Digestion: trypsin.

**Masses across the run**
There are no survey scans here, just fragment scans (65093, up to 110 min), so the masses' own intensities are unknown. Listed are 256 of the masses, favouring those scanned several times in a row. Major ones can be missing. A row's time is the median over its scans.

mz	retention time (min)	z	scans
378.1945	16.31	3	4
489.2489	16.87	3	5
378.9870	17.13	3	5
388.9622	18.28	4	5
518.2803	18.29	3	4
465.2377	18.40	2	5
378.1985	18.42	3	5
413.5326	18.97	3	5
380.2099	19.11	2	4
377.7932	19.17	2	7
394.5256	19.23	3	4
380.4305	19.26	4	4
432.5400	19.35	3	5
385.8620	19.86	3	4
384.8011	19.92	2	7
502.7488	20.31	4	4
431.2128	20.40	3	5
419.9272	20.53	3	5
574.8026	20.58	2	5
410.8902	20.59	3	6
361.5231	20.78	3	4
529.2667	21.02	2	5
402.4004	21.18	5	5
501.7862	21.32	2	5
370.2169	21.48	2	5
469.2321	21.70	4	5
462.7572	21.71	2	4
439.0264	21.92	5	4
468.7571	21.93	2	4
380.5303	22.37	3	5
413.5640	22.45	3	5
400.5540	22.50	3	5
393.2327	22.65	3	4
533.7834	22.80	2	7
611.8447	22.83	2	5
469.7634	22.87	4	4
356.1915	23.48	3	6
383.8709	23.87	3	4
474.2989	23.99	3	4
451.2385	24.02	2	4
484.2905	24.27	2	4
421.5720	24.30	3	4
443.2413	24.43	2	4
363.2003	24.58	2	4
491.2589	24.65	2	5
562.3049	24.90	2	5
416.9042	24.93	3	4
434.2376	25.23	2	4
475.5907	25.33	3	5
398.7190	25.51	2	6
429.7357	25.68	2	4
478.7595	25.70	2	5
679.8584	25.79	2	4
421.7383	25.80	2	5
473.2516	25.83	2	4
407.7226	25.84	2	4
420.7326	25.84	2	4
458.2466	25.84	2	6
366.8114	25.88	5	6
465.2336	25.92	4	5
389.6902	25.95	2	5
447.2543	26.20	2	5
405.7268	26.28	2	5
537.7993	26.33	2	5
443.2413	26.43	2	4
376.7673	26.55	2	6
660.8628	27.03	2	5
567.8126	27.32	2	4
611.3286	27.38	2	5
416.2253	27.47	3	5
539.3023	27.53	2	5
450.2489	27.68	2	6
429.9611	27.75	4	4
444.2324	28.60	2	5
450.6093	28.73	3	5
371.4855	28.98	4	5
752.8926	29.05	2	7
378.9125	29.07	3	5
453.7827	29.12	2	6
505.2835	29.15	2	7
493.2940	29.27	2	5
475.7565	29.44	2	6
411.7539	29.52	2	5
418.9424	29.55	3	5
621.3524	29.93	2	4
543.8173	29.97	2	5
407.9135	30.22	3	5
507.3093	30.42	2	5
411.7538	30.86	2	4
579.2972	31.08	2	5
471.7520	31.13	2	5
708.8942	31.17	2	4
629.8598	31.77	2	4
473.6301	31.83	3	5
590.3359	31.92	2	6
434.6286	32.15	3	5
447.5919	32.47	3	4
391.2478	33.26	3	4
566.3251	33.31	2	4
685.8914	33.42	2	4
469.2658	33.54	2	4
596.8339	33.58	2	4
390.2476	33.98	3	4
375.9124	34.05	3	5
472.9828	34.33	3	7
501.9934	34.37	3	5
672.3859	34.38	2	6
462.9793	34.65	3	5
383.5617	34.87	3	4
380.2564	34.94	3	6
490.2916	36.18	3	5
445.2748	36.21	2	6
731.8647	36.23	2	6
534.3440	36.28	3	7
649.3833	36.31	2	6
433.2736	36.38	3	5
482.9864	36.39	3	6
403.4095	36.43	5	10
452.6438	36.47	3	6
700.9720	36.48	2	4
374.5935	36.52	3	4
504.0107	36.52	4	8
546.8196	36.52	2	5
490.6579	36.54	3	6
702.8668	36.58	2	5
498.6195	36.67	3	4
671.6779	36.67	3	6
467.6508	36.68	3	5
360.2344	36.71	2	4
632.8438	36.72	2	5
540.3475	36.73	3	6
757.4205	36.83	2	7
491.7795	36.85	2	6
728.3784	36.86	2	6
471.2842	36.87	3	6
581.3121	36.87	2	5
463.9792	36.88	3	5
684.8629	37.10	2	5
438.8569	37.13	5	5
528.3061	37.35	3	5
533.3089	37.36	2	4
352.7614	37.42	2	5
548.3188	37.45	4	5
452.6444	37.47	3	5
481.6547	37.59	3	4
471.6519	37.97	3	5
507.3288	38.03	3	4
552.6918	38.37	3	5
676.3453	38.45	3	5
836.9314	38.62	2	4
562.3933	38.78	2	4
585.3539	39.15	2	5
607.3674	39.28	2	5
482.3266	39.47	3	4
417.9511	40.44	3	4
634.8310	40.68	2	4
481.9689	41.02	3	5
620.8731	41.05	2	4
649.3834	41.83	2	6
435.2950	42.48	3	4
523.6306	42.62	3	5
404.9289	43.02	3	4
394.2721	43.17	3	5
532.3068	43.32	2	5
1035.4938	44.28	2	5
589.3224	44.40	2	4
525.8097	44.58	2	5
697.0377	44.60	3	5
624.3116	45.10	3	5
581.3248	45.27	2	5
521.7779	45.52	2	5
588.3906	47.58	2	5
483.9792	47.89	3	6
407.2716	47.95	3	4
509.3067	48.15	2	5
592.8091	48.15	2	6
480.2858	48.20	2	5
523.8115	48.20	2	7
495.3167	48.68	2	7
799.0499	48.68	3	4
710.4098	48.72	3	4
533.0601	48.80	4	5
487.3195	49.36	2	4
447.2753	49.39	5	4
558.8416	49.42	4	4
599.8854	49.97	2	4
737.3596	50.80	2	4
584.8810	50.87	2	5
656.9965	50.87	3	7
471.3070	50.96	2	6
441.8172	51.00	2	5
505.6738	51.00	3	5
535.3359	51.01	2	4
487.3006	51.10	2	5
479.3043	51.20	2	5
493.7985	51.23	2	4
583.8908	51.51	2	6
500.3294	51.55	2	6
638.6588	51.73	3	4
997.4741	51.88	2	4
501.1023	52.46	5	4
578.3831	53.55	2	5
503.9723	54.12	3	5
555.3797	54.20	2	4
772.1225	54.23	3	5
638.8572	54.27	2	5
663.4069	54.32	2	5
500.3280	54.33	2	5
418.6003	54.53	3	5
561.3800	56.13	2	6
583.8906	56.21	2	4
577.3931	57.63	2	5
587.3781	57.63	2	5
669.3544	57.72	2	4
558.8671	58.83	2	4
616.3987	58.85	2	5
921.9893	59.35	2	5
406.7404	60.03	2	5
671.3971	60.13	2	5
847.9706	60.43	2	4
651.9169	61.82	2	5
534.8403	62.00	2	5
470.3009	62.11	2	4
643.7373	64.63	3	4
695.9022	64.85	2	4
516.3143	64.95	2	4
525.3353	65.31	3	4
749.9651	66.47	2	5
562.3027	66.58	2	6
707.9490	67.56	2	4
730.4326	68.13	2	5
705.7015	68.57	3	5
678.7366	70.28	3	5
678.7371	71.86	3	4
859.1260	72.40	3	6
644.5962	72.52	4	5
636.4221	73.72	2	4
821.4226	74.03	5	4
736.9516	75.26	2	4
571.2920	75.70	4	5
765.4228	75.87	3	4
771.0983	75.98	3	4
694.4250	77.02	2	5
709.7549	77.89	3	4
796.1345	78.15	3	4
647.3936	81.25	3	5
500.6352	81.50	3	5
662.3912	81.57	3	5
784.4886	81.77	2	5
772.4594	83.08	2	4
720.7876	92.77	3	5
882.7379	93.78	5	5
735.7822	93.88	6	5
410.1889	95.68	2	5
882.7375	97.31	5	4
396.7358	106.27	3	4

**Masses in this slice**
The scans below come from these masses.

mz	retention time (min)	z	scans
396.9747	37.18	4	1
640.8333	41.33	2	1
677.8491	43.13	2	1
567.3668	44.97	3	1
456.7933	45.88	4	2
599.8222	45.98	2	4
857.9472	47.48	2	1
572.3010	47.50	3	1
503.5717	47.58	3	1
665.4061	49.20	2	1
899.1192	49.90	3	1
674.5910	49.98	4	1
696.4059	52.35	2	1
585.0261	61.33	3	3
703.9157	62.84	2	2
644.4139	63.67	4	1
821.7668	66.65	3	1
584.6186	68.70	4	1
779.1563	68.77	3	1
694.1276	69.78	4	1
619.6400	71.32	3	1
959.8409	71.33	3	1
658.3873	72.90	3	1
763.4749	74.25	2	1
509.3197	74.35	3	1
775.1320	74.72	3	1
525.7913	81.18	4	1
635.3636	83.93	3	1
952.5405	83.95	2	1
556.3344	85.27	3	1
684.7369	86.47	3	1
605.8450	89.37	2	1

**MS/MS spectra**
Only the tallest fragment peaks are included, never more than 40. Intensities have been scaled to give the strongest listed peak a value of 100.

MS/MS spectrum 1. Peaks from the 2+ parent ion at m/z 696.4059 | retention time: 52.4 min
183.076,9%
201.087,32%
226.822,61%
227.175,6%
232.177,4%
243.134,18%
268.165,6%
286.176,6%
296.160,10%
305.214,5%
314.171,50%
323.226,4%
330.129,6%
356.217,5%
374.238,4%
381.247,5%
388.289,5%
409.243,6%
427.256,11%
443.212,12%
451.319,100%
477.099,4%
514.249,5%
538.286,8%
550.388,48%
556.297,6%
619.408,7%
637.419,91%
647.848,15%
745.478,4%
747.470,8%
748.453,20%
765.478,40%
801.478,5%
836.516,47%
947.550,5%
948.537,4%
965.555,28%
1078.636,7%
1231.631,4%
Marked peaks:
b(2)-H2O	183.076
b(2)	201.087
internal IL	227.175
internal LE	243.134
a(3)	286.176
b(3)-H2O	296.160
whole tag	305.214
b(3)	314.171
internal ILE	356.217
b(4)-H2O	409.243
b(4)	427.256
y(1)	451.319
b(5)-H2O	538.286
y(2)	550.388
b(5)	556.297
y(3)-H2O	619.408
y(3)	637.419
y(4)-H2O	747.470
y(4)-NH3	748.453
y(4)	765.478
y(5)	836.516
y(6)-H2O	947.550
y(6)-NH3	948.537
y(6)	965.555
y(7)	1078.636
Match: EAILEAQSVK[TMTpro]
Posterior probability: 0.99

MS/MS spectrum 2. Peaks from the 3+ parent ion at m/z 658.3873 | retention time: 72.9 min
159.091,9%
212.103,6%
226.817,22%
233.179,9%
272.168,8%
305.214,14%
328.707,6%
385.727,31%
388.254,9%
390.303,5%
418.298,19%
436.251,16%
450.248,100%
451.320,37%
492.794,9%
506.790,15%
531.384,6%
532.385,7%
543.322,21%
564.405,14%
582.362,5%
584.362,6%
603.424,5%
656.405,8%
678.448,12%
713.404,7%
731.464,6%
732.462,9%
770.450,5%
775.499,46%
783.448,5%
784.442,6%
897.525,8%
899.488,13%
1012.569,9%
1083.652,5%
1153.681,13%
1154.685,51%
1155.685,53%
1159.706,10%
Marked peaks:
immonium W	159.091
internal PN	212.103
b(2)^2+	272.168
whole tag	305.214
b(3)^2+	328.707
b(4)^2+	385.727
y(4)^2+	388.254
b(5)^2+	450.248
y(1)	451.320
b(6)^2+	506.790
b(2)	543.322
y(2)	564.405
b(3)	656.405
y(3)	678.448
b(4)	770.450
y(4)	775.499
y(10)^2+	784.442
b(5)	899.488
b(6)	1012.569
Match: [TMTpro]-THINEIWPNLK[TMTpro]
Posterior probability: 0.99

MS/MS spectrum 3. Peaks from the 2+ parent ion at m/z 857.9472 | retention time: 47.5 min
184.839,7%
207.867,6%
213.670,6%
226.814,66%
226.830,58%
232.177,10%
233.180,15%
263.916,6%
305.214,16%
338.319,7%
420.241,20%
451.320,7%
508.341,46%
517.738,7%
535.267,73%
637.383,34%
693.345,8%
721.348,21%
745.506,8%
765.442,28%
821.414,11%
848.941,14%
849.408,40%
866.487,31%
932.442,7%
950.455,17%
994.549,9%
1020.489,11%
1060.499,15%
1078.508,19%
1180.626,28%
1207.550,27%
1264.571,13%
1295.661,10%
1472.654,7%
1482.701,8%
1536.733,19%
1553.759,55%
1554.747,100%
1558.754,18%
Marked peaks:
whole tag	305.214
b(1)	420.241
y(1)	451.320
y(2)	508.341
b(2)	535.267
y(3)	637.383
a(3)	693.345
b(3)	721.348
y(4)	765.442
a(4)	821.414
precursor-H2O^2+	848.941
b(4)	849.408
y(5)	866.487
b(5)-H2O	932.442
b(5)	950.455
y(6)	994.549
b(6)-H2O	1060.499
b(6)	1078.508
y(7)	1180.626
b(7)	1207.550
b(8)	1264.571
y(8)	1295.661
Match: [TMTpro]-DDWQTQEGK[TMTpro]
Posterior probability: 0.99

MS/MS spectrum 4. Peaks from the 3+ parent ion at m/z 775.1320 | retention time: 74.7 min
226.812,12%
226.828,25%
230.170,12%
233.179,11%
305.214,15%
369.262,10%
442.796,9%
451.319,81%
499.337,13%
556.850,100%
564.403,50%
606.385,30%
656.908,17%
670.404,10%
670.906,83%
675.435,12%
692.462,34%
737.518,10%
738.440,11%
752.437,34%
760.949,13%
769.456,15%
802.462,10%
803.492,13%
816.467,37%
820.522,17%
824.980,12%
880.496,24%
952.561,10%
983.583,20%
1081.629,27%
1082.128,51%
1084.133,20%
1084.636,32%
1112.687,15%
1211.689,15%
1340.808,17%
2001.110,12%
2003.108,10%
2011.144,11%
Marked peaks:
whole tag	305.214
b(1)^2+	369.262
b(2)^2+	442.796
y(1)	451.319
b(3)^2+	499.337
b(4)^2+	556.850
y(2)	564.403
b(5)^2+	606.385
b(6)^2+	670.906
y(3)-NH3	675.435
y(3)	692.462
b(1)	737.518
b(7)^2+	752.437
precursor-NH3^3+	769.456
y(4)-NH3	803.492
b(8)^2+	816.467
y(4)	820.522
b(9)^2+	880.496
y(5)	983.583
b(4)	1112.687
y(7)	1211.689
b(6)	1340.808
Match: [TMTpro]-K[TMTpro]FLDVEYQQLK[TMTpro]
Posterior probability: 0.99

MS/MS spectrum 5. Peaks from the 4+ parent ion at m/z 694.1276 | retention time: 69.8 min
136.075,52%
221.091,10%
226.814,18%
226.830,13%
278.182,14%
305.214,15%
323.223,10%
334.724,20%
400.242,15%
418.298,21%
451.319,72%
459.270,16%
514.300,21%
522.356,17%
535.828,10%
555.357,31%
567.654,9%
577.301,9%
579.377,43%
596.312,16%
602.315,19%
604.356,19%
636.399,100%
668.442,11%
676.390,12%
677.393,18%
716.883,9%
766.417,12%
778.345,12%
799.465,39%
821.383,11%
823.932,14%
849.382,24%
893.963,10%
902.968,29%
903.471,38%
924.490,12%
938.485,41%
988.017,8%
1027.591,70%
Marked peaks:
immonium Y	136.075
internal YG	221.091
b(2)^2+	278.182
whole tag	305.214
b(3)^2+	334.724
b(4)^2+	400.242
b(1)	418.298
y(1)	451.319
b(6)^2+	514.300
y(2)	522.356
b(2)	555.357
y(3)	579.377
b(15)^3+	602.315
y(4)	636.399
b(3)	668.442
b(11)^2+	716.883
b(12)^2+	766.417
y(5)	799.465
b(13)^2+	823.932
b(15)-H2O^2+	893.963
b(15)^2+	902.968
b(15)^2+ 13C	903.471
b(16)^2+	938.485
b(17)^2+	988.017
b(6)	1027.591
Match: [TMTpro]-LHIMLDPGHGGVDTGAVYGGAK[TMTpro]
Posterior probability: 0.99

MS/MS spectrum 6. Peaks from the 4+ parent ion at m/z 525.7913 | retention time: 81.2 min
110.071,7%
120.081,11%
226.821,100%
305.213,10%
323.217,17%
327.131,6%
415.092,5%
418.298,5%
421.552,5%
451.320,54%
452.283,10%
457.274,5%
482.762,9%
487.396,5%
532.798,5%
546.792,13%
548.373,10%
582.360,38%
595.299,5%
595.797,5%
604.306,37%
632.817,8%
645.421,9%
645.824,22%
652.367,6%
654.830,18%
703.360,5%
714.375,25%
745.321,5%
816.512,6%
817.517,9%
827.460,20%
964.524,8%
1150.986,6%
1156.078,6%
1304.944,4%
Marked peaks:
immonium H	110.071
immonium F	120.081
whole tag	305.213
y(1)	451.320
b(1)	452.283
b(5)^2+	482.762
b(6)^2+	546.792
y(2)	582.360
b(7)-H2O^2+	595.299
b(7)-NH3^2+	595.797
b(7)^2+	604.306
b(8)-H2O^2+	645.824
b(8)^2+	654.830
b(9)^2+	703.360
b(3)	714.375
b(4)	827.460
b(5)	964.524
Match: [TMTpro]-FFDLHQDTPLMK[TMTpro]
Posterior probability: 0.99

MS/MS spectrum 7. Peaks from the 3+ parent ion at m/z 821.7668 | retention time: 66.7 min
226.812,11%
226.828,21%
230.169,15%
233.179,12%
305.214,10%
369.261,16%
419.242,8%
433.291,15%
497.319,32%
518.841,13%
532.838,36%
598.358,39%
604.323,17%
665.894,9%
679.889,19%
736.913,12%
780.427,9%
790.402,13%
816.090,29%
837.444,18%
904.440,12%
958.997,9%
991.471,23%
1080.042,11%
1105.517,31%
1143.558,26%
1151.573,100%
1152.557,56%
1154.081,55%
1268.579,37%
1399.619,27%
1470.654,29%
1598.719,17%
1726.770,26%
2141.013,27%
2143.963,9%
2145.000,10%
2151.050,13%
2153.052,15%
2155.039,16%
Marked peaks:
whole tag	305.214
b(1)^2+	369.261
y(3)	419.242
b(2)^2+	433.291
b(3)^2+	497.319
b(4)^2+	532.838
b(5)^2+	598.358
y(5)	604.323
b(6)^2+	679.889
b(7)^2+	736.913
b(8)^2+	780.427
y(6)	790.402
precursor-NH3^3+	816.090
b(9)^2+	837.444
y(7)	904.440
b(11)^2+	958.997
y(8)	991.471
y(9)	1105.517
y(10)	1268.579
y(11)	1399.619
y(12)	1470.654
y(13)	1598.719
y(14)	1726.770
Match: [TMTpro]-K[TMTpro]QQAMYNSNWGQLMR
Posterior probability: 0.99

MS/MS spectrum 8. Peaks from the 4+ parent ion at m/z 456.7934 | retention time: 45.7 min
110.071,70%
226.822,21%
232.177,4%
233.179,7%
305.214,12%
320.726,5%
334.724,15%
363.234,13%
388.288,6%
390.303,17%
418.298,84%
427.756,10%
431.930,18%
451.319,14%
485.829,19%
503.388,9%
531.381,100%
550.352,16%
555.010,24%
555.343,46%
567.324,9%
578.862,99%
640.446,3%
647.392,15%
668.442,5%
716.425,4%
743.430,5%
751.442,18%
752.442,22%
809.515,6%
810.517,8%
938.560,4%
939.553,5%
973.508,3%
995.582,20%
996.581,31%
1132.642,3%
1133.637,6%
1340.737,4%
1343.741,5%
Marked peaks:
immonium H	110.071
whole tag	305.214
b(3)^2+	334.724
b(4)^2+	363.234
a(1)	390.303
b(1)	418.298
b(5)^2+	427.756
y(6)^3+	431.930
y(1)	451.319
y(3)^2+	485.829
a(2)	503.388
b(2)	531.381
y(4)^2+	550.352
y(5)^2+	578.862
a(3)	640.446
y(6)^2+	647.392
b(3)	668.442
Match: [TMTpro]-LLHGESK[TMTpro]K[TMTpro]
Posterior probability: 0.99

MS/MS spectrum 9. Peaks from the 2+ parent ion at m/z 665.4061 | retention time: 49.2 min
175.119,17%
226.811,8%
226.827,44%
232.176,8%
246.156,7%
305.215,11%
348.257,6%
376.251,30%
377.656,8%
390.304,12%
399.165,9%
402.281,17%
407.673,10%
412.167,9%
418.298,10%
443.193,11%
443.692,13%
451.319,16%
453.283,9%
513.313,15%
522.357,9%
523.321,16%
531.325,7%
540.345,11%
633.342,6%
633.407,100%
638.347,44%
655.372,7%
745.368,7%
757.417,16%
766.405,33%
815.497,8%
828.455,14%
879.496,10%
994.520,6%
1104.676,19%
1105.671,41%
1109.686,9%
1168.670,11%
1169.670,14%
Marked peaks: no assignments
Match: not identified

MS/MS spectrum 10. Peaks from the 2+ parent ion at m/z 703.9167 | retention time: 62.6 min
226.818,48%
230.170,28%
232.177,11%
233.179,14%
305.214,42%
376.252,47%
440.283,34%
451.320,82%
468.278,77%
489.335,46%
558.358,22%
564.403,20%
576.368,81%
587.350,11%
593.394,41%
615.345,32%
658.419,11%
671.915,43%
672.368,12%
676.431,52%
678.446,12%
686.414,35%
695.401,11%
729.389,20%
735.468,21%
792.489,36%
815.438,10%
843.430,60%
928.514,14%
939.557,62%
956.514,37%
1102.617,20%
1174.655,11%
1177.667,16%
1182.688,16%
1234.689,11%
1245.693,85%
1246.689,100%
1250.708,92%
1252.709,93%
Marked peaks:
whole tag	305.214
a(1)	440.283
y(1)	451.320
b(1)	468.278
y(2)	564.403
a(2)	587.350
b(2)	615.345
b(3)	672.368
y(3)	678.446
precursor-NH3^2+	695.401
b(4)	729.389
y(4)	735.468
y(5)	792.489
a(5)	815.438
b(5)	843.430
a(6)	928.514
y(6)	939.557
b(6)	956.514
Match: [TMTpro]-YFGGNIK[TMTpro]
Posterior probability: 0.99

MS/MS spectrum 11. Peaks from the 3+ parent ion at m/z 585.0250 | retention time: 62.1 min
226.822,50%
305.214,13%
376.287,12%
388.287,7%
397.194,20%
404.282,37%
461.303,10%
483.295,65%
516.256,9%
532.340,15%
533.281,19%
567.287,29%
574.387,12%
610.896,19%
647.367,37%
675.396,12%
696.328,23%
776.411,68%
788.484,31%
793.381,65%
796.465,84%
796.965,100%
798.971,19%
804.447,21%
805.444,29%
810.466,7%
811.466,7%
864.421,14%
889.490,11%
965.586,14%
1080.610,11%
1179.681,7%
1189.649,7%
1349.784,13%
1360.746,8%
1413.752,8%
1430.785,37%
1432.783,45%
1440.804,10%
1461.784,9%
Marked peaks:
whole tag	305.214
a(1)	376.287
b(1)	404.282
b(2)	461.303
y(5)^2+	483.295
y(4)-NH3	516.256
y(4)	533.281
b(3)	574.387
b(6)^2+	610.896
y(9)^2+	675.396
b(5)	788.484
y(5)	965.586
y(6)	1080.610
y(7)	1179.681
y(9)	1349.784
Match: [TMTpro]-VGLVDK[TMTpro]PNFR
Posterior probability: 0.99
Probable second peptide in the scan: [TMTpro]-VQDELAPEGFSTR (3+, m/z 584.97): b(2) 532.340, y(5) 567.287, b(3) 647.367, y(6) 696.328, b(4) 776.411, y(7) 793.381, y(8) 864.421, b(5) 889.490

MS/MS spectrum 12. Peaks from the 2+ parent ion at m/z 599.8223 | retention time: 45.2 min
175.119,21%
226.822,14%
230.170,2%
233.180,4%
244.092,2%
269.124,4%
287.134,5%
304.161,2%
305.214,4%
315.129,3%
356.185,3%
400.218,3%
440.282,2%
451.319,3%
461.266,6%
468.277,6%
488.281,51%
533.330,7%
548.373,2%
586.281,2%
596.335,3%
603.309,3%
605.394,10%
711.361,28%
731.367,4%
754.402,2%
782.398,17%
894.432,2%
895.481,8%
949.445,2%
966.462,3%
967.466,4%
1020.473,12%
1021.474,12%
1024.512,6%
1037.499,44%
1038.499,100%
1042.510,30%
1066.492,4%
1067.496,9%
Marked peaks:
y(1)	175.119
y(2)-NH3	287.134
y(2)	304.161
whole tag	305.214
internal QDA	315.129
y(3)-NH3	400.218
a(1)	440.282
b(1)	468.277
y(4)	488.281
y(5)-NH3	586.281
b(2)	596.335
y(5)	603.309
b(3)	711.361
y(6)	731.367
a(4)	754.402
b(4)	782.398
b(5)	895.481
Match: [TMTpro]-YQDALER
Posterior probability: 0.99

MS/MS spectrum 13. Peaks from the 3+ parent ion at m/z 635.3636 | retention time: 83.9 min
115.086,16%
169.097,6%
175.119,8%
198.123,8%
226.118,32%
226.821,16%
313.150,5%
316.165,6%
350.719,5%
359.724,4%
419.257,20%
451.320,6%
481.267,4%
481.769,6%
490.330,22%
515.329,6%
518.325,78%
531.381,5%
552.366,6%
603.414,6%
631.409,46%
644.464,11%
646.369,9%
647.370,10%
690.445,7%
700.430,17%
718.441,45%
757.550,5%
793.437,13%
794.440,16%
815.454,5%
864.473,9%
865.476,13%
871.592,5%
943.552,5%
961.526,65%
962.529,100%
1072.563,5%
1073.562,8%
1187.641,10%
Marked peaks:
internal PA	169.097
y(1)	175.119
internal PQ-CO	198.123
internal PQ	226.118
internal SPQ	313.150
internal PAF	316.165
b(2)	419.257
y(8)^2+	481.267
a(3)	490.330
y(4)	515.329
b(3)	518.325
a(4)	603.414
b(4)	631.409
y(5)	646.369
a(5)	690.445
b(5)-H2O	700.430
b(5)	718.441
y(6)	793.437
y(7)	864.473
b(7)	943.552
y(8)	961.526
y(9)-NH3	1072.563
Match: [TMTpro]-GGVISPQPAFMQLVR
Posterior probability: 0.99

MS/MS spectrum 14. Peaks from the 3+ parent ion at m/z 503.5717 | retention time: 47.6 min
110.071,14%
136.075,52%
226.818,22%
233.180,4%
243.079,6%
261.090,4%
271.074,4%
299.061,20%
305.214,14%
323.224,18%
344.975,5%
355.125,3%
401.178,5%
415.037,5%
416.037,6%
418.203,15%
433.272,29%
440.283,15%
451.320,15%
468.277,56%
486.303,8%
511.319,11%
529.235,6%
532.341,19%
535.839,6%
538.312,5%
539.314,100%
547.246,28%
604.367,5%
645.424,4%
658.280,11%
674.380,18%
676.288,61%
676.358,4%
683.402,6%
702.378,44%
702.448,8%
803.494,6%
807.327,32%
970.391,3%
Marked peaks:
immonium Y	136.075
internal ME-H2O	243.079
internal ME	261.090
whole tag	305.214
y(3)-NH3	401.178
y(3)	418.203
a(1)	440.283
b(1)	468.277
a(2)	511.319
y(4)-H2O	529.235
b(2)	539.314
y(4)	547.246
y(5)-H2O	658.280
a(3)	674.380
y(5)	676.288
b(3)	702.378
y(6)	807.327
y(7)	970.391
Match: [TMTpro]-YAYMEENER
Posterior probability: 0.99

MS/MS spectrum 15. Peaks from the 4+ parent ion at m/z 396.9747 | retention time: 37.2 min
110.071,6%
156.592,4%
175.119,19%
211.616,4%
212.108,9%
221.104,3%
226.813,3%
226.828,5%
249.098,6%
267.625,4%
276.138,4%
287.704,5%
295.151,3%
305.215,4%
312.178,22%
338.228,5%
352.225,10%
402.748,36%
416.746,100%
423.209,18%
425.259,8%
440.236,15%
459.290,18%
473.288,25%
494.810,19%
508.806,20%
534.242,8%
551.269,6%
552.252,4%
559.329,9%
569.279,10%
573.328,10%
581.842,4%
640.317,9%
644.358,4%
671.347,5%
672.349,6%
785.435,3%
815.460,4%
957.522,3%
Marked peaks:
immonium H	110.071
y(2)^2+	156.592
y(1)	175.119
y(3)-NH3^2+	212.108
y(4)-H2O^2+	276.138
b(2)^2+	287.704
y(2)-NH3	295.151
whole tag	305.215
y(2)	312.178
b(3)^2+	352.225
b(4)^2+	416.746
y(3)-NH3	423.209
y(3)	440.236
b(5)^2+	473.288
b(6)^2+	508.806
y(4)-H2O	551.269
y(4)-NH3	552.252
y(4)	569.279
b(7)^2+	573.328
y(5)	640.317
b(4)-NH3	815.460
Match: [TMTpro]-LREEIAEQHR
Posterior probability: 0.99

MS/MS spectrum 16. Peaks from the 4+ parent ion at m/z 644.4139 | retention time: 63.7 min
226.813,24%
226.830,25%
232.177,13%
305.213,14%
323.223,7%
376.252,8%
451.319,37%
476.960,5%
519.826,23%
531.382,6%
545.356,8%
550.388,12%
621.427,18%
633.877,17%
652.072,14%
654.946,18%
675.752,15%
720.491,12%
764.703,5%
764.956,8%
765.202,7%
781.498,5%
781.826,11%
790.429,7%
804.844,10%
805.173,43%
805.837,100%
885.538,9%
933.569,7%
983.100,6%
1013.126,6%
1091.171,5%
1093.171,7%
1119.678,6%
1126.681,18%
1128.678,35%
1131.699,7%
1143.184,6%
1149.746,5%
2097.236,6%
Marked peaks:
whole tag	305.213
y(1)	451.319
b(4)^2+	519.826
y(2)	550.388
y(3)	621.427
b(6)^2+	633.877
b(10)^3+	652.072
y(7)^2+	654.946
b(11)^3+	675.752
y(4)	720.491
b(11)^2+	1013.126
Match: [TMTpro]-SVK[TMTpro]DLDGK[TMTpro]VVAVK[TMTpro]
Posterior probability: 0.99

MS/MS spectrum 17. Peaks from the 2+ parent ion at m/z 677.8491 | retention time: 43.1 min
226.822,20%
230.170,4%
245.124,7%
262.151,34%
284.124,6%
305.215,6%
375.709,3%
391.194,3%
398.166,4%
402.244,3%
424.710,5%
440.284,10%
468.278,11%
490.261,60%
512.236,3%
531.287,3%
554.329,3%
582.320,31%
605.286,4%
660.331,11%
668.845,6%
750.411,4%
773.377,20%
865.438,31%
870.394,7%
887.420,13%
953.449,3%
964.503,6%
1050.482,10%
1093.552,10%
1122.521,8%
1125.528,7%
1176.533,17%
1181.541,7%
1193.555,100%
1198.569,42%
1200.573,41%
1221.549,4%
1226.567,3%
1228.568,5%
Marked peaks:
y(2)-NH3	245.124
y(2)	262.151
internal PAD	284.124
whole tag	305.215
y(3)	391.194
internal NPAD	398.166
a(1)	440.284
b(1)	468.278
y(4)	490.261
internal PADVE	512.236
a(2)	554.329
b(2)	582.320
y(5)	605.286
precursor-H2O^2+	668.845
b(4)	750.411
y(7)	773.377
b(5)	865.438
y(8)-NH3	870.394
y(8)	887.420
b(6)	964.503
b(7)	1093.552
Match: [TMTpro]-YNPADVESR
Posterior probability: 0.99

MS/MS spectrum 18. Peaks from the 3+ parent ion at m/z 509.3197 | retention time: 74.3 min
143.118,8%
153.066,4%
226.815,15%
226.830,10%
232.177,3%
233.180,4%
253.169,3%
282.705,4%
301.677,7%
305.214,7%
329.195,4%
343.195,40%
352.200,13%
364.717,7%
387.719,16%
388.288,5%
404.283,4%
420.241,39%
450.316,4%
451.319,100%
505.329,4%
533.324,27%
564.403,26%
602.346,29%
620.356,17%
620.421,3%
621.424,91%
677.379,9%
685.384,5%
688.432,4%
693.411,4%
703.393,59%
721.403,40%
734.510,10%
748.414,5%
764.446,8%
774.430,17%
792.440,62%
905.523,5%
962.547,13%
Marked peaks:
y(2)^2+	282.705
whole tag	305.214
internal TALG	343.195
b(1)	420.241
y(1)	451.319
a(2)	505.329
b(2)	533.324
y(2)	564.403
b(3)-H2O	602.346
b(3)	620.356
y(3)	621.424
a(4)	693.411
b(4)-H2O	703.393
b(4)	721.403
y(4)	734.510
a(5)	764.446
b(5)-H2O	774.430
b(5)	792.440
b(6)	905.523
b(7)	962.547
Match: [TMTpro]-DISTALGLK[TMTpro]
Posterior probability: 0.99

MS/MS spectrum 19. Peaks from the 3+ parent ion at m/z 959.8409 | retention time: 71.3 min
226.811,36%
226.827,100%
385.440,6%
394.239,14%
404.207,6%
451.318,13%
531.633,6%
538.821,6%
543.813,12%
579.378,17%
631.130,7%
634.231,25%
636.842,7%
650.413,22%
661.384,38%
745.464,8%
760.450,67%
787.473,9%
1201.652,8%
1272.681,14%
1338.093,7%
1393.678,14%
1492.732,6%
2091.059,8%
Marked peaks:
y(4)^2+	394.239
y(1)	451.318
y(7)^2+	543.813
y(2)	579.378
internal PYEED	634.231
y(9)^2+	636.842
y(3)	650.413
b(3)	661.384
b(4)	760.450
y(4)	787.473
y(8)	1201.652
y(9)	1272.681
b(9)	1393.678
b(10)	1492.732
b(16)	2091.059
Match: [TMTpro]-QLDVPYEEDVIAN[Deamidated]ADIHAQK[TMTpro]
Posterior probability: 0.98

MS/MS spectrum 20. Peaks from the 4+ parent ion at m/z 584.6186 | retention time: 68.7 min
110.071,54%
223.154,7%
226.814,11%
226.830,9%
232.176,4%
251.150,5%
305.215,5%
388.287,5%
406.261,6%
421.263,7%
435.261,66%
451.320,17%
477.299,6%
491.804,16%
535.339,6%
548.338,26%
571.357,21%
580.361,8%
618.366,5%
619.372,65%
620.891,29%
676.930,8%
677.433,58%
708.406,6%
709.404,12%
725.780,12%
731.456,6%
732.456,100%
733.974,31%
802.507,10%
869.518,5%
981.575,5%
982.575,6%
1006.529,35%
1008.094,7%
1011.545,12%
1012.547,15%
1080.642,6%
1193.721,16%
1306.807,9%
Marked peaks:
immonium H	110.071
internal LH-CO	223.154
internal LH	251.150
whole tag	305.215
b(1)	406.261
b(6)^2+	435.261
y(1)	451.320
b(2)	477.299
b(7)^2+	491.804
y(8)^3+	535.339
b(3)	548.338
y(4)^2+	571.357
y(2)	580.361
b(4)	619.372
y(5)^2+	620.891
y(6)^2+	677.433
y(3)	709.404
b(5)	732.456
y(7)^2+	733.974
y(8)^2+	802.507
b(6)	869.518
Match: [TMTpro]-TAAALHILVK[TMTpro]EEK[TMTpro]
Posterior probability: 0.99

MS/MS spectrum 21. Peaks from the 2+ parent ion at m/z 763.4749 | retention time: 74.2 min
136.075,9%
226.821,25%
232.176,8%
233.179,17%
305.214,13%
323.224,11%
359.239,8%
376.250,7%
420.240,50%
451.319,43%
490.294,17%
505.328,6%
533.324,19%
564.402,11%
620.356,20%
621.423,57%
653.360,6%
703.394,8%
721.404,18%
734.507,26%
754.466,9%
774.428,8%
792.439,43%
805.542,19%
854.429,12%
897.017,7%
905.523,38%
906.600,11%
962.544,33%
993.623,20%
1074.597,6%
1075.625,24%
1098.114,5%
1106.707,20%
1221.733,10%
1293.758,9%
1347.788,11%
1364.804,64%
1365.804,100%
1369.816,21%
Same neutral mass as scan 18, at another charge and at about the same time. Shared peaks include scan 18's b(4), b(5), b(6), b(7), y(1), y(2), y(3) and y(4).
Marked peaks:
whole tag	305.214
b(1)	420.240
y(1)	451.319
a(2)	505.328
b(2)	533.324
y(2)	564.402
b(3)	620.356
y(3)	621.423
b(4)-H2O	703.394
b(4)	721.404
y(4)	734.507
precursor-H2O^2+	754.466
b(5)-H2O	774.428
b(5)	792.439
y(5)	805.542
b(6)	905.523
b(7)	962.544
y(7)	993.623
b(8)	1075.625
y(8)	1106.707
Match: [TMTpro]-DISTALGLK[TMTpro]
Posterior probability: 0.99

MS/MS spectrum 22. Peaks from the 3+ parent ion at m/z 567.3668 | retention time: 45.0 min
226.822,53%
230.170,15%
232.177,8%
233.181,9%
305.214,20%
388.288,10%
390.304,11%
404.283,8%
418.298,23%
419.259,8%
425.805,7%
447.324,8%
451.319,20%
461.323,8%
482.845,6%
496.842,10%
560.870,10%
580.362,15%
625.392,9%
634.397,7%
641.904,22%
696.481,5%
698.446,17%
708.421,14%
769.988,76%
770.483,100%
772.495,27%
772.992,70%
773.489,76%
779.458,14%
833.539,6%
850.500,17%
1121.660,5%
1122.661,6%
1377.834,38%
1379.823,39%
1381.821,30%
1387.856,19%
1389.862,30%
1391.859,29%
Marked peaks:
whole tag	305.214
a(1)	390.304
b(1)	418.298
b(2)^2+	425.805
y(1)	451.319
b(3)^2+	461.323
b(4)^2+	496.842
b(5)^2+	560.870
y(2)	580.362
b(6)^2+	625.392
y(6)^2+	641.904
y(3)	708.421
y(4)	779.458
y(5)	850.500
Match: [TMTpro]-IK[TMTpro]AAQEK[TMTpro]
Posterior probability: 0.99

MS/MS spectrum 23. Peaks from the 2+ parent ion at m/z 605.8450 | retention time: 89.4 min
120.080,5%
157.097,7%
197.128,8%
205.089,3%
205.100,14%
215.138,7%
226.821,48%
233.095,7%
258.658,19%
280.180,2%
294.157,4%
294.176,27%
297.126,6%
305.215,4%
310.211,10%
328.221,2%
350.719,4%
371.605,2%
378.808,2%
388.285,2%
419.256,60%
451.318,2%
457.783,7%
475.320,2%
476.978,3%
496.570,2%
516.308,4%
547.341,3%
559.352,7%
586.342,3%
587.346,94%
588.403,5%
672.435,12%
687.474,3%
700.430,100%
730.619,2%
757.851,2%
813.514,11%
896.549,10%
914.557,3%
Marked peaks:
immonium F	120.080
internal IT-H2O	197.128
internal TM-CO	205.100
internal IT	215.138
internal TM	233.095
y(2)	297.126
whole tag	305.215
internal LIT-H2O	310.211
internal LIT	328.221
b(1)	419.256
b(2)	516.308
a(3)	559.352
b(3)	587.346
a(4)	672.435
b(4)	700.430
b(5)	813.514
b(6)-H2O	896.549
b(6)	914.557
Match: [TMTpro]-NPALITMF
Posterior probability: 0.99

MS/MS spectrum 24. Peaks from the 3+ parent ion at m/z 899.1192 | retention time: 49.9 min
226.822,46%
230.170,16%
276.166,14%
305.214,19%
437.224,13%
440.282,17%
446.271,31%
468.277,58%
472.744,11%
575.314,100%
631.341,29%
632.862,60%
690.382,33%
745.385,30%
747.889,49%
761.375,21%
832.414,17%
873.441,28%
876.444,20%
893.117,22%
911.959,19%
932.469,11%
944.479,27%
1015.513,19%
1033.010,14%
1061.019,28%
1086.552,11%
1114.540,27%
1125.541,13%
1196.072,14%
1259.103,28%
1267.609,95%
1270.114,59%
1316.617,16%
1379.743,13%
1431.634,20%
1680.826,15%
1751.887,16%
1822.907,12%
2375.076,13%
Marked peaks:
y(2)	276.166
whole tag	305.214
a(1)	440.282
y(4)	446.271
b(1)	468.277
y(5)	575.314
b(2)	631.341
y(9)^2+	632.862
y(10)^2+	690.382
b(3)	745.385
y(11)^2+	747.889
y(7)	761.375
y(8)	832.414
b(4)	873.441
y(14)^2+	876.444
precursor-H2O^3+	893.117
y(15)^2+	911.959
b(11)^2+	932.469
b(5)	944.479
b(6)	1015.513
y(17)^2+	1033.010
b(14)^2+	1061.019
b(7)	1086.552
y(18)^2+	1114.540
b(15)^2+	1125.541
b(9)	1316.617
y(10)	1379.743
b(10)	1431.634
y(13)	1680.826
y(15)	1822.907
Match: [TMTpro]-YYNQAAADDDK[TMTpro]AADEAVTR
Posterior probability: 0.99

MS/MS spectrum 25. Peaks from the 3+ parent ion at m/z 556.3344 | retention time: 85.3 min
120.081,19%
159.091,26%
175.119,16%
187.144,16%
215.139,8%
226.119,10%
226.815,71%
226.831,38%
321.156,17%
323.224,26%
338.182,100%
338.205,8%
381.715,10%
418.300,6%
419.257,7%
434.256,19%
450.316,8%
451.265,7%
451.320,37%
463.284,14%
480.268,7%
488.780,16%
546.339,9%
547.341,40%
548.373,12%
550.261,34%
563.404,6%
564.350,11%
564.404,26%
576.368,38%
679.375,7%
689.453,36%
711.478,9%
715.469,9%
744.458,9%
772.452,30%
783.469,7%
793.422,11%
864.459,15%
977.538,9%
Marked peaks:
y(1)	175.119
y(2)-NH3	321.156
y(2)	338.182
y(3)	451.265
b(2)	463.284
y(8)-H2O^2+	480.268
y(4)-H2O	546.339
y(4)-H2O 13C	547.341
a(3)	548.373
y(4)	564.350
b(3)	576.368
y(5)	679.375
b(4)	689.453
y(6)	793.422
y(7)	864.459
y(8)	977.538
Match: [TMTpro]-TGILIANDLLYR selected as M+1
Posterior probability: 0.50
Next best: [TMTpro]-TGILIANDILYR selected as M+1 [0.50]
The sequence fits with Ile and with Leu.

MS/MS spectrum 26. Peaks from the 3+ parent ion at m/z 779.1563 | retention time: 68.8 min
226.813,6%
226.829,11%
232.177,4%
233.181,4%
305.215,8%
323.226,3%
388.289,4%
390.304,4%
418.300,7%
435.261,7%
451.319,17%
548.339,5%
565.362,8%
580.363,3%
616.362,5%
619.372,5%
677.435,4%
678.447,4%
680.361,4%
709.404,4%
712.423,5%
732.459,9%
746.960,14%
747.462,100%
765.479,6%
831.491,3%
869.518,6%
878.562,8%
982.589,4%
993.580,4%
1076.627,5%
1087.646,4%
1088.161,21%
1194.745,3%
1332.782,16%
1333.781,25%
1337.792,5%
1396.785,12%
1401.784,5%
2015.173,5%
The same neutral mass as scan 20, at another charge and at about the same time. Recurring here: that scan's b(4), b(5), b(6), b(6)^2+, y(1), y(2), y(3) and y(6)^2+.
Marked peaks:
whole tag	305.215
b(6)^2+	435.261
y(1)	451.319
b(3)	548.339
y(2)	580.363
b(4)	619.372
y(6)^2+	677.435
y(3)	709.404
b(5)	732.459
b(6)	869.518
b(11)^2+	878.562
b(7)	982.589
b(9)	1194.745
Match: [TMTpro]-TAAALHILVK[TMTpro]EEK[TMTpro]
Posterior probability: 0.99

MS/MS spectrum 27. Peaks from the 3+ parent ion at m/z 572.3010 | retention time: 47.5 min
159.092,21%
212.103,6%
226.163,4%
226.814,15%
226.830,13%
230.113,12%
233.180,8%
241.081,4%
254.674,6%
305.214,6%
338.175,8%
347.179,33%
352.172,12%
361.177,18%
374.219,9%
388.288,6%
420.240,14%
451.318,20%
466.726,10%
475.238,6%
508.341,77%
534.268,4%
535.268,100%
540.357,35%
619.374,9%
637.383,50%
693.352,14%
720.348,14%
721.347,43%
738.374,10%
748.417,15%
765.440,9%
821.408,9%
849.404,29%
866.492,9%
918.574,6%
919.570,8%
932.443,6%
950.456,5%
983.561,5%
Same neutral mass as scan 3, in a different charge state and at about the same time. The peaks in common include that scan's b(3), b(4), b(5), y(1), y(2), y(3), y(4) and y(5).
Marked peaks:
immonium W	159.092
internal QT-H2O	212.103
y(1)^2+	226.163
internal QT	230.113
y(2)^2+	254.674
whole tag	305.214
y(4)-H2O^2+	374.219
b(1)	420.240
y(1)	451.318
y(2)	508.341
b(2)	535.268
y(3)-H2O	619.374
y(3)	637.383
a(3)	693.352
b(3)	721.347
y(4)-NH3	748.417
y(4)	765.440
a(4)	821.408
b(4)	849.404
y(5)	866.492
b(5)-H2O	932.443
b(5)	950.456
Match: [TMTpro]-DDWQTQEGK[TMTpro]
Posterior probability: 0.99

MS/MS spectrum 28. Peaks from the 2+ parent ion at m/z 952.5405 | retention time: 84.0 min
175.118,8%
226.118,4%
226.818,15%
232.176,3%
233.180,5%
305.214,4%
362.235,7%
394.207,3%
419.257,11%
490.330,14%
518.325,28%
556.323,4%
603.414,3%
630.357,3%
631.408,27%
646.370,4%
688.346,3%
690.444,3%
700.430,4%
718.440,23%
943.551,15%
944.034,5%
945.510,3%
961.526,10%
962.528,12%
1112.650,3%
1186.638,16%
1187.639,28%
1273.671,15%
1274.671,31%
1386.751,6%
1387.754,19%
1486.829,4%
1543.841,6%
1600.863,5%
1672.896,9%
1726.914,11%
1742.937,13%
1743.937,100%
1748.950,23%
The same neutral mass as scan 13, in a different charge state and at about the same time. Shared peaks include scan 13's b(2), b(3), b(4), b(5), b(7), y(1), y(5) and y(8).
Marked peaks:
y(1)	175.118
whole tag	305.214
b(1)	362.235
internal PQPA	394.207
b(2)	419.257
a(3)	490.330
b(3)	518.325
a(4)	603.414
b(4)	631.408
y(5)	646.370
internal PAFMQL	688.346
a(5)	690.444
b(5)-H2O	700.430
b(5)	718.440
b(7)	943.551
precursor-NH3^2+	944.034
y(8)	961.526
y(8) 13C	962.528
y(10)	1186.638
y(11)	1273.671
y(12)	1386.751
Match: [TMTpro]-GGVISPQPAFMQLVR
Posterior probability: 0.99

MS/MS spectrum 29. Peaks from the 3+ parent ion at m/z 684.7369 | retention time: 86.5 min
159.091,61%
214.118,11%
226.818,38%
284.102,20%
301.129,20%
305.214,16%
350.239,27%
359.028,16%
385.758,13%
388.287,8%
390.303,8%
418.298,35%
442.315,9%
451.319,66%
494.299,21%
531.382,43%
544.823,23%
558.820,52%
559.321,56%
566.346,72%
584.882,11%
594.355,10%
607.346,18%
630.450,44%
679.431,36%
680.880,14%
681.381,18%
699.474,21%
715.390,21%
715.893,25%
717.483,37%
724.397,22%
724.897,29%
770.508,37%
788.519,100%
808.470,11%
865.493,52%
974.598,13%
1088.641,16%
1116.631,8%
Marked peaks:
immonium W	159.091
internal NV	214.118
internal WN	301.129
whole tag	305.214
a(1)	390.303
b(1)	418.298
y(1)	451.319
b(2)	531.382
y(2)	566.346
b(3)	630.450
y(3)	679.431
b(4)-H2O	699.474
b(4)	717.483
b(5)-H2O	770.508
b(5)	788.519
y(4)	808.470
y(5)	865.493
b(6)	974.598
b(7)	1088.641
Match: [TMTpro]-IIVSAWNVGELDK[TMTpro]
Posterior probability: 0.99

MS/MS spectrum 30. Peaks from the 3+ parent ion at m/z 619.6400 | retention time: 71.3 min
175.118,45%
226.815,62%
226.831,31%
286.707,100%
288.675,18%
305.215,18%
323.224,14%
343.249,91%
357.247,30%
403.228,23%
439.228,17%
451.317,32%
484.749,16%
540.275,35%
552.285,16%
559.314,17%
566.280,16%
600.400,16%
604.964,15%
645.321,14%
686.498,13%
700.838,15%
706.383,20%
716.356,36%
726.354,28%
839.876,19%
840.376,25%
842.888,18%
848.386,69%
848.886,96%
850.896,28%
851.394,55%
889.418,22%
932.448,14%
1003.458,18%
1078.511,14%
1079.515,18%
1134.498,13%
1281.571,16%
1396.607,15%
Marked peaks:
y(1)	175.118
b(2)^2+	288.675
whole tag	305.215
y(3)	439.228
b(5)^2+	484.749
y(4)	540.275
b(2)-NH3	559.314
b(6)^2+	566.280
b(8)-H2O^2+	700.838
b(3)-NH3	706.383
y(5)	726.354
y(6)	889.418
y(7)	1003.458
y(8)	1134.498
y(9)	1281.571
Match: [TMTpro]-RDFMNYWTYTR
Posterior probability: 0.99

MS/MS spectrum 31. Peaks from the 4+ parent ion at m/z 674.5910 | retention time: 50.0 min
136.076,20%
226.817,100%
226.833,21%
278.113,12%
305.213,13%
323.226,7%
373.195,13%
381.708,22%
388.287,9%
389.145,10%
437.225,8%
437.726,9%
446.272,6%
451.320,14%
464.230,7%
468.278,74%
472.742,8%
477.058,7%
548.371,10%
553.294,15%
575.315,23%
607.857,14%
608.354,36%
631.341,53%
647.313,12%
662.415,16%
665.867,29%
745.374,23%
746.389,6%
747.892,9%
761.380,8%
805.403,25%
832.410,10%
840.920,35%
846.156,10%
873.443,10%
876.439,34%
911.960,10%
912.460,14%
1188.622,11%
Same neutral mass as scan 24, at another charge and at about the same time. The peaks in common include that scan's b(4), y(4), y(5), y(7), y(8), y(11)^2+, y(14)^2+ and y(15)^2+.
Marked peaks:
immonium Y	136.076
internal YN	278.113
whole tag	305.213
y(4)	446.272
b(1)	468.278
y(5)	575.315
b(2)	631.341
y(11)^2+	747.892
y(7)	761.380
y(12)^2+	805.403
y(8)	832.410
y(13)^2+	840.920
b(4)	873.443
y(14)^2+	876.439
y(15)^2+	911.960
y(15)^2+ 13C	912.460
Match: [TMTpro]-YYNQAAADDDK[TMTpro]AADEAVTR
Posterior probability: 0.99

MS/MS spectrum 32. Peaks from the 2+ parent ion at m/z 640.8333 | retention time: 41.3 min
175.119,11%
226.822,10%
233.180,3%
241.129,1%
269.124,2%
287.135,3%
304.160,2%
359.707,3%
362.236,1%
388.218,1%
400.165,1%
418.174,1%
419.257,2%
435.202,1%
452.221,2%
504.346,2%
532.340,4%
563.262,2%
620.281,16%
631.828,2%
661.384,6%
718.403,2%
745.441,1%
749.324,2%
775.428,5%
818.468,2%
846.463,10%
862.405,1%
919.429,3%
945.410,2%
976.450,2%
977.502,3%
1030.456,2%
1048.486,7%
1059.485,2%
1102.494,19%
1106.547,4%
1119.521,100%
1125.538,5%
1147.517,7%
Marked peaks:
y(1)	175.119
y(2)-NH3	287.135
y(2)	304.160
b(1)	362.236
y(3)-NH3	418.174
b(2)	419.257
y(3)	435.202
a(3)	504.346
b(3)	532.340
y(5)	563.262
y(6)	620.281
precursor-H2O^2+	631.828
b(4)	661.384
b(5)	718.403
y(7)	749.324
b(6)	775.428
a(7)	818.468
b(7)	846.463
y(8)	862.405
y(9)	919.429
b(8)	977.502
b(9)	1106.547
Match: [TMTpro]-GGLEGGAMER
Posterior probability: 0.99

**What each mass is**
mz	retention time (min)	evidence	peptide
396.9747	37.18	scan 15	[TMTpro]-LREEIAEQHR
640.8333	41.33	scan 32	[TMTpro]-GGLEGGAMER
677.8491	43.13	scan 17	[TMTpro]-YNPADVESR
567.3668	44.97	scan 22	[TMTpro]-IK[TMTpro]AAQEK[TMTpro]
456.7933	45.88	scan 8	[TMTpro]-LLHGESK[TMTpro]K[TMTpro]
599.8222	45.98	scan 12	[TMTpro]-YQDALER
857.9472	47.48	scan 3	[TMTpro]-DDWQTQEGK[TMTpro]
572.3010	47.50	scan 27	[TMTpro]-DDWQTQEGK[TMTpro]
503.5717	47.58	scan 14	[TMTpro]-YAYMEENER
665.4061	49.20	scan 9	no label
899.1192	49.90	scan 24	[TMTpro]-YYNQAAADDDK[TMTpro]AADEAVTR
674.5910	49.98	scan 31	[TMTpro]-YYNQAAADDDK[TMTpro]AADEAVTR
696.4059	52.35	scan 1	EAILEAQSVK[TMTpro]
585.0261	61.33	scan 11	[TMTpro]-VGLVDK[TMTpro]PNFR
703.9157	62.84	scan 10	[TMTpro]-YFGGNIK[TMTpro]
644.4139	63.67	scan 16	[TMTpro]-SVK[TMTpro]DLDGK[TMTpro]VVAVK[TMTpro]
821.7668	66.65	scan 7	[TMTpro]-K[TMTpro]QQAMYNSNWGQLMR
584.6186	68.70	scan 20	[TMTpro]-TAAALHILVK[TMTpro]EEK[TMTpro]
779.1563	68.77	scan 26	[TMTpro]-TAAALHILVK[TMTpro]EEK[TMTpro]
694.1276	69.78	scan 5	[TMTpro]-LHIMLDPGHGGVDTGAVYGGAK[TMTpro]
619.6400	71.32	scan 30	[TMTpro]-RDFMNYWTYTR
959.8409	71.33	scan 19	[TMTpro]-QLDVPYEEDVIAN[Deamidated]ADIHAQK[TMTpro]
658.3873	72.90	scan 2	[TMTpro]-THINEIWPNLK[TMTpro]
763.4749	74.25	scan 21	[TMTpro]-DISTALGLK[TMTpro]
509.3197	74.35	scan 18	[TMTpro]-DISTALGLK[TMTpro]
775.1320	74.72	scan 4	[TMTpro]-K[TMTpro]FLDVEYQQLK[TMTpro]
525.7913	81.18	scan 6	[TMTpro]-FFDLHQDTPLMK[TMTpro]
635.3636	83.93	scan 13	[TMTpro]-GGVISPQPAFMQLVR
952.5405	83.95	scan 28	[TMTpro]-GGVISPQPAFMQLVR
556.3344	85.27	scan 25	[TMTpro]-TGILIANDLLYR selected as M+1 (I or L uncertain)
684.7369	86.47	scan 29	[TMTpro]-IIVSAWNVGELDK[TMTpro]
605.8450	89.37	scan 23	[TMTpro]-NPALITMF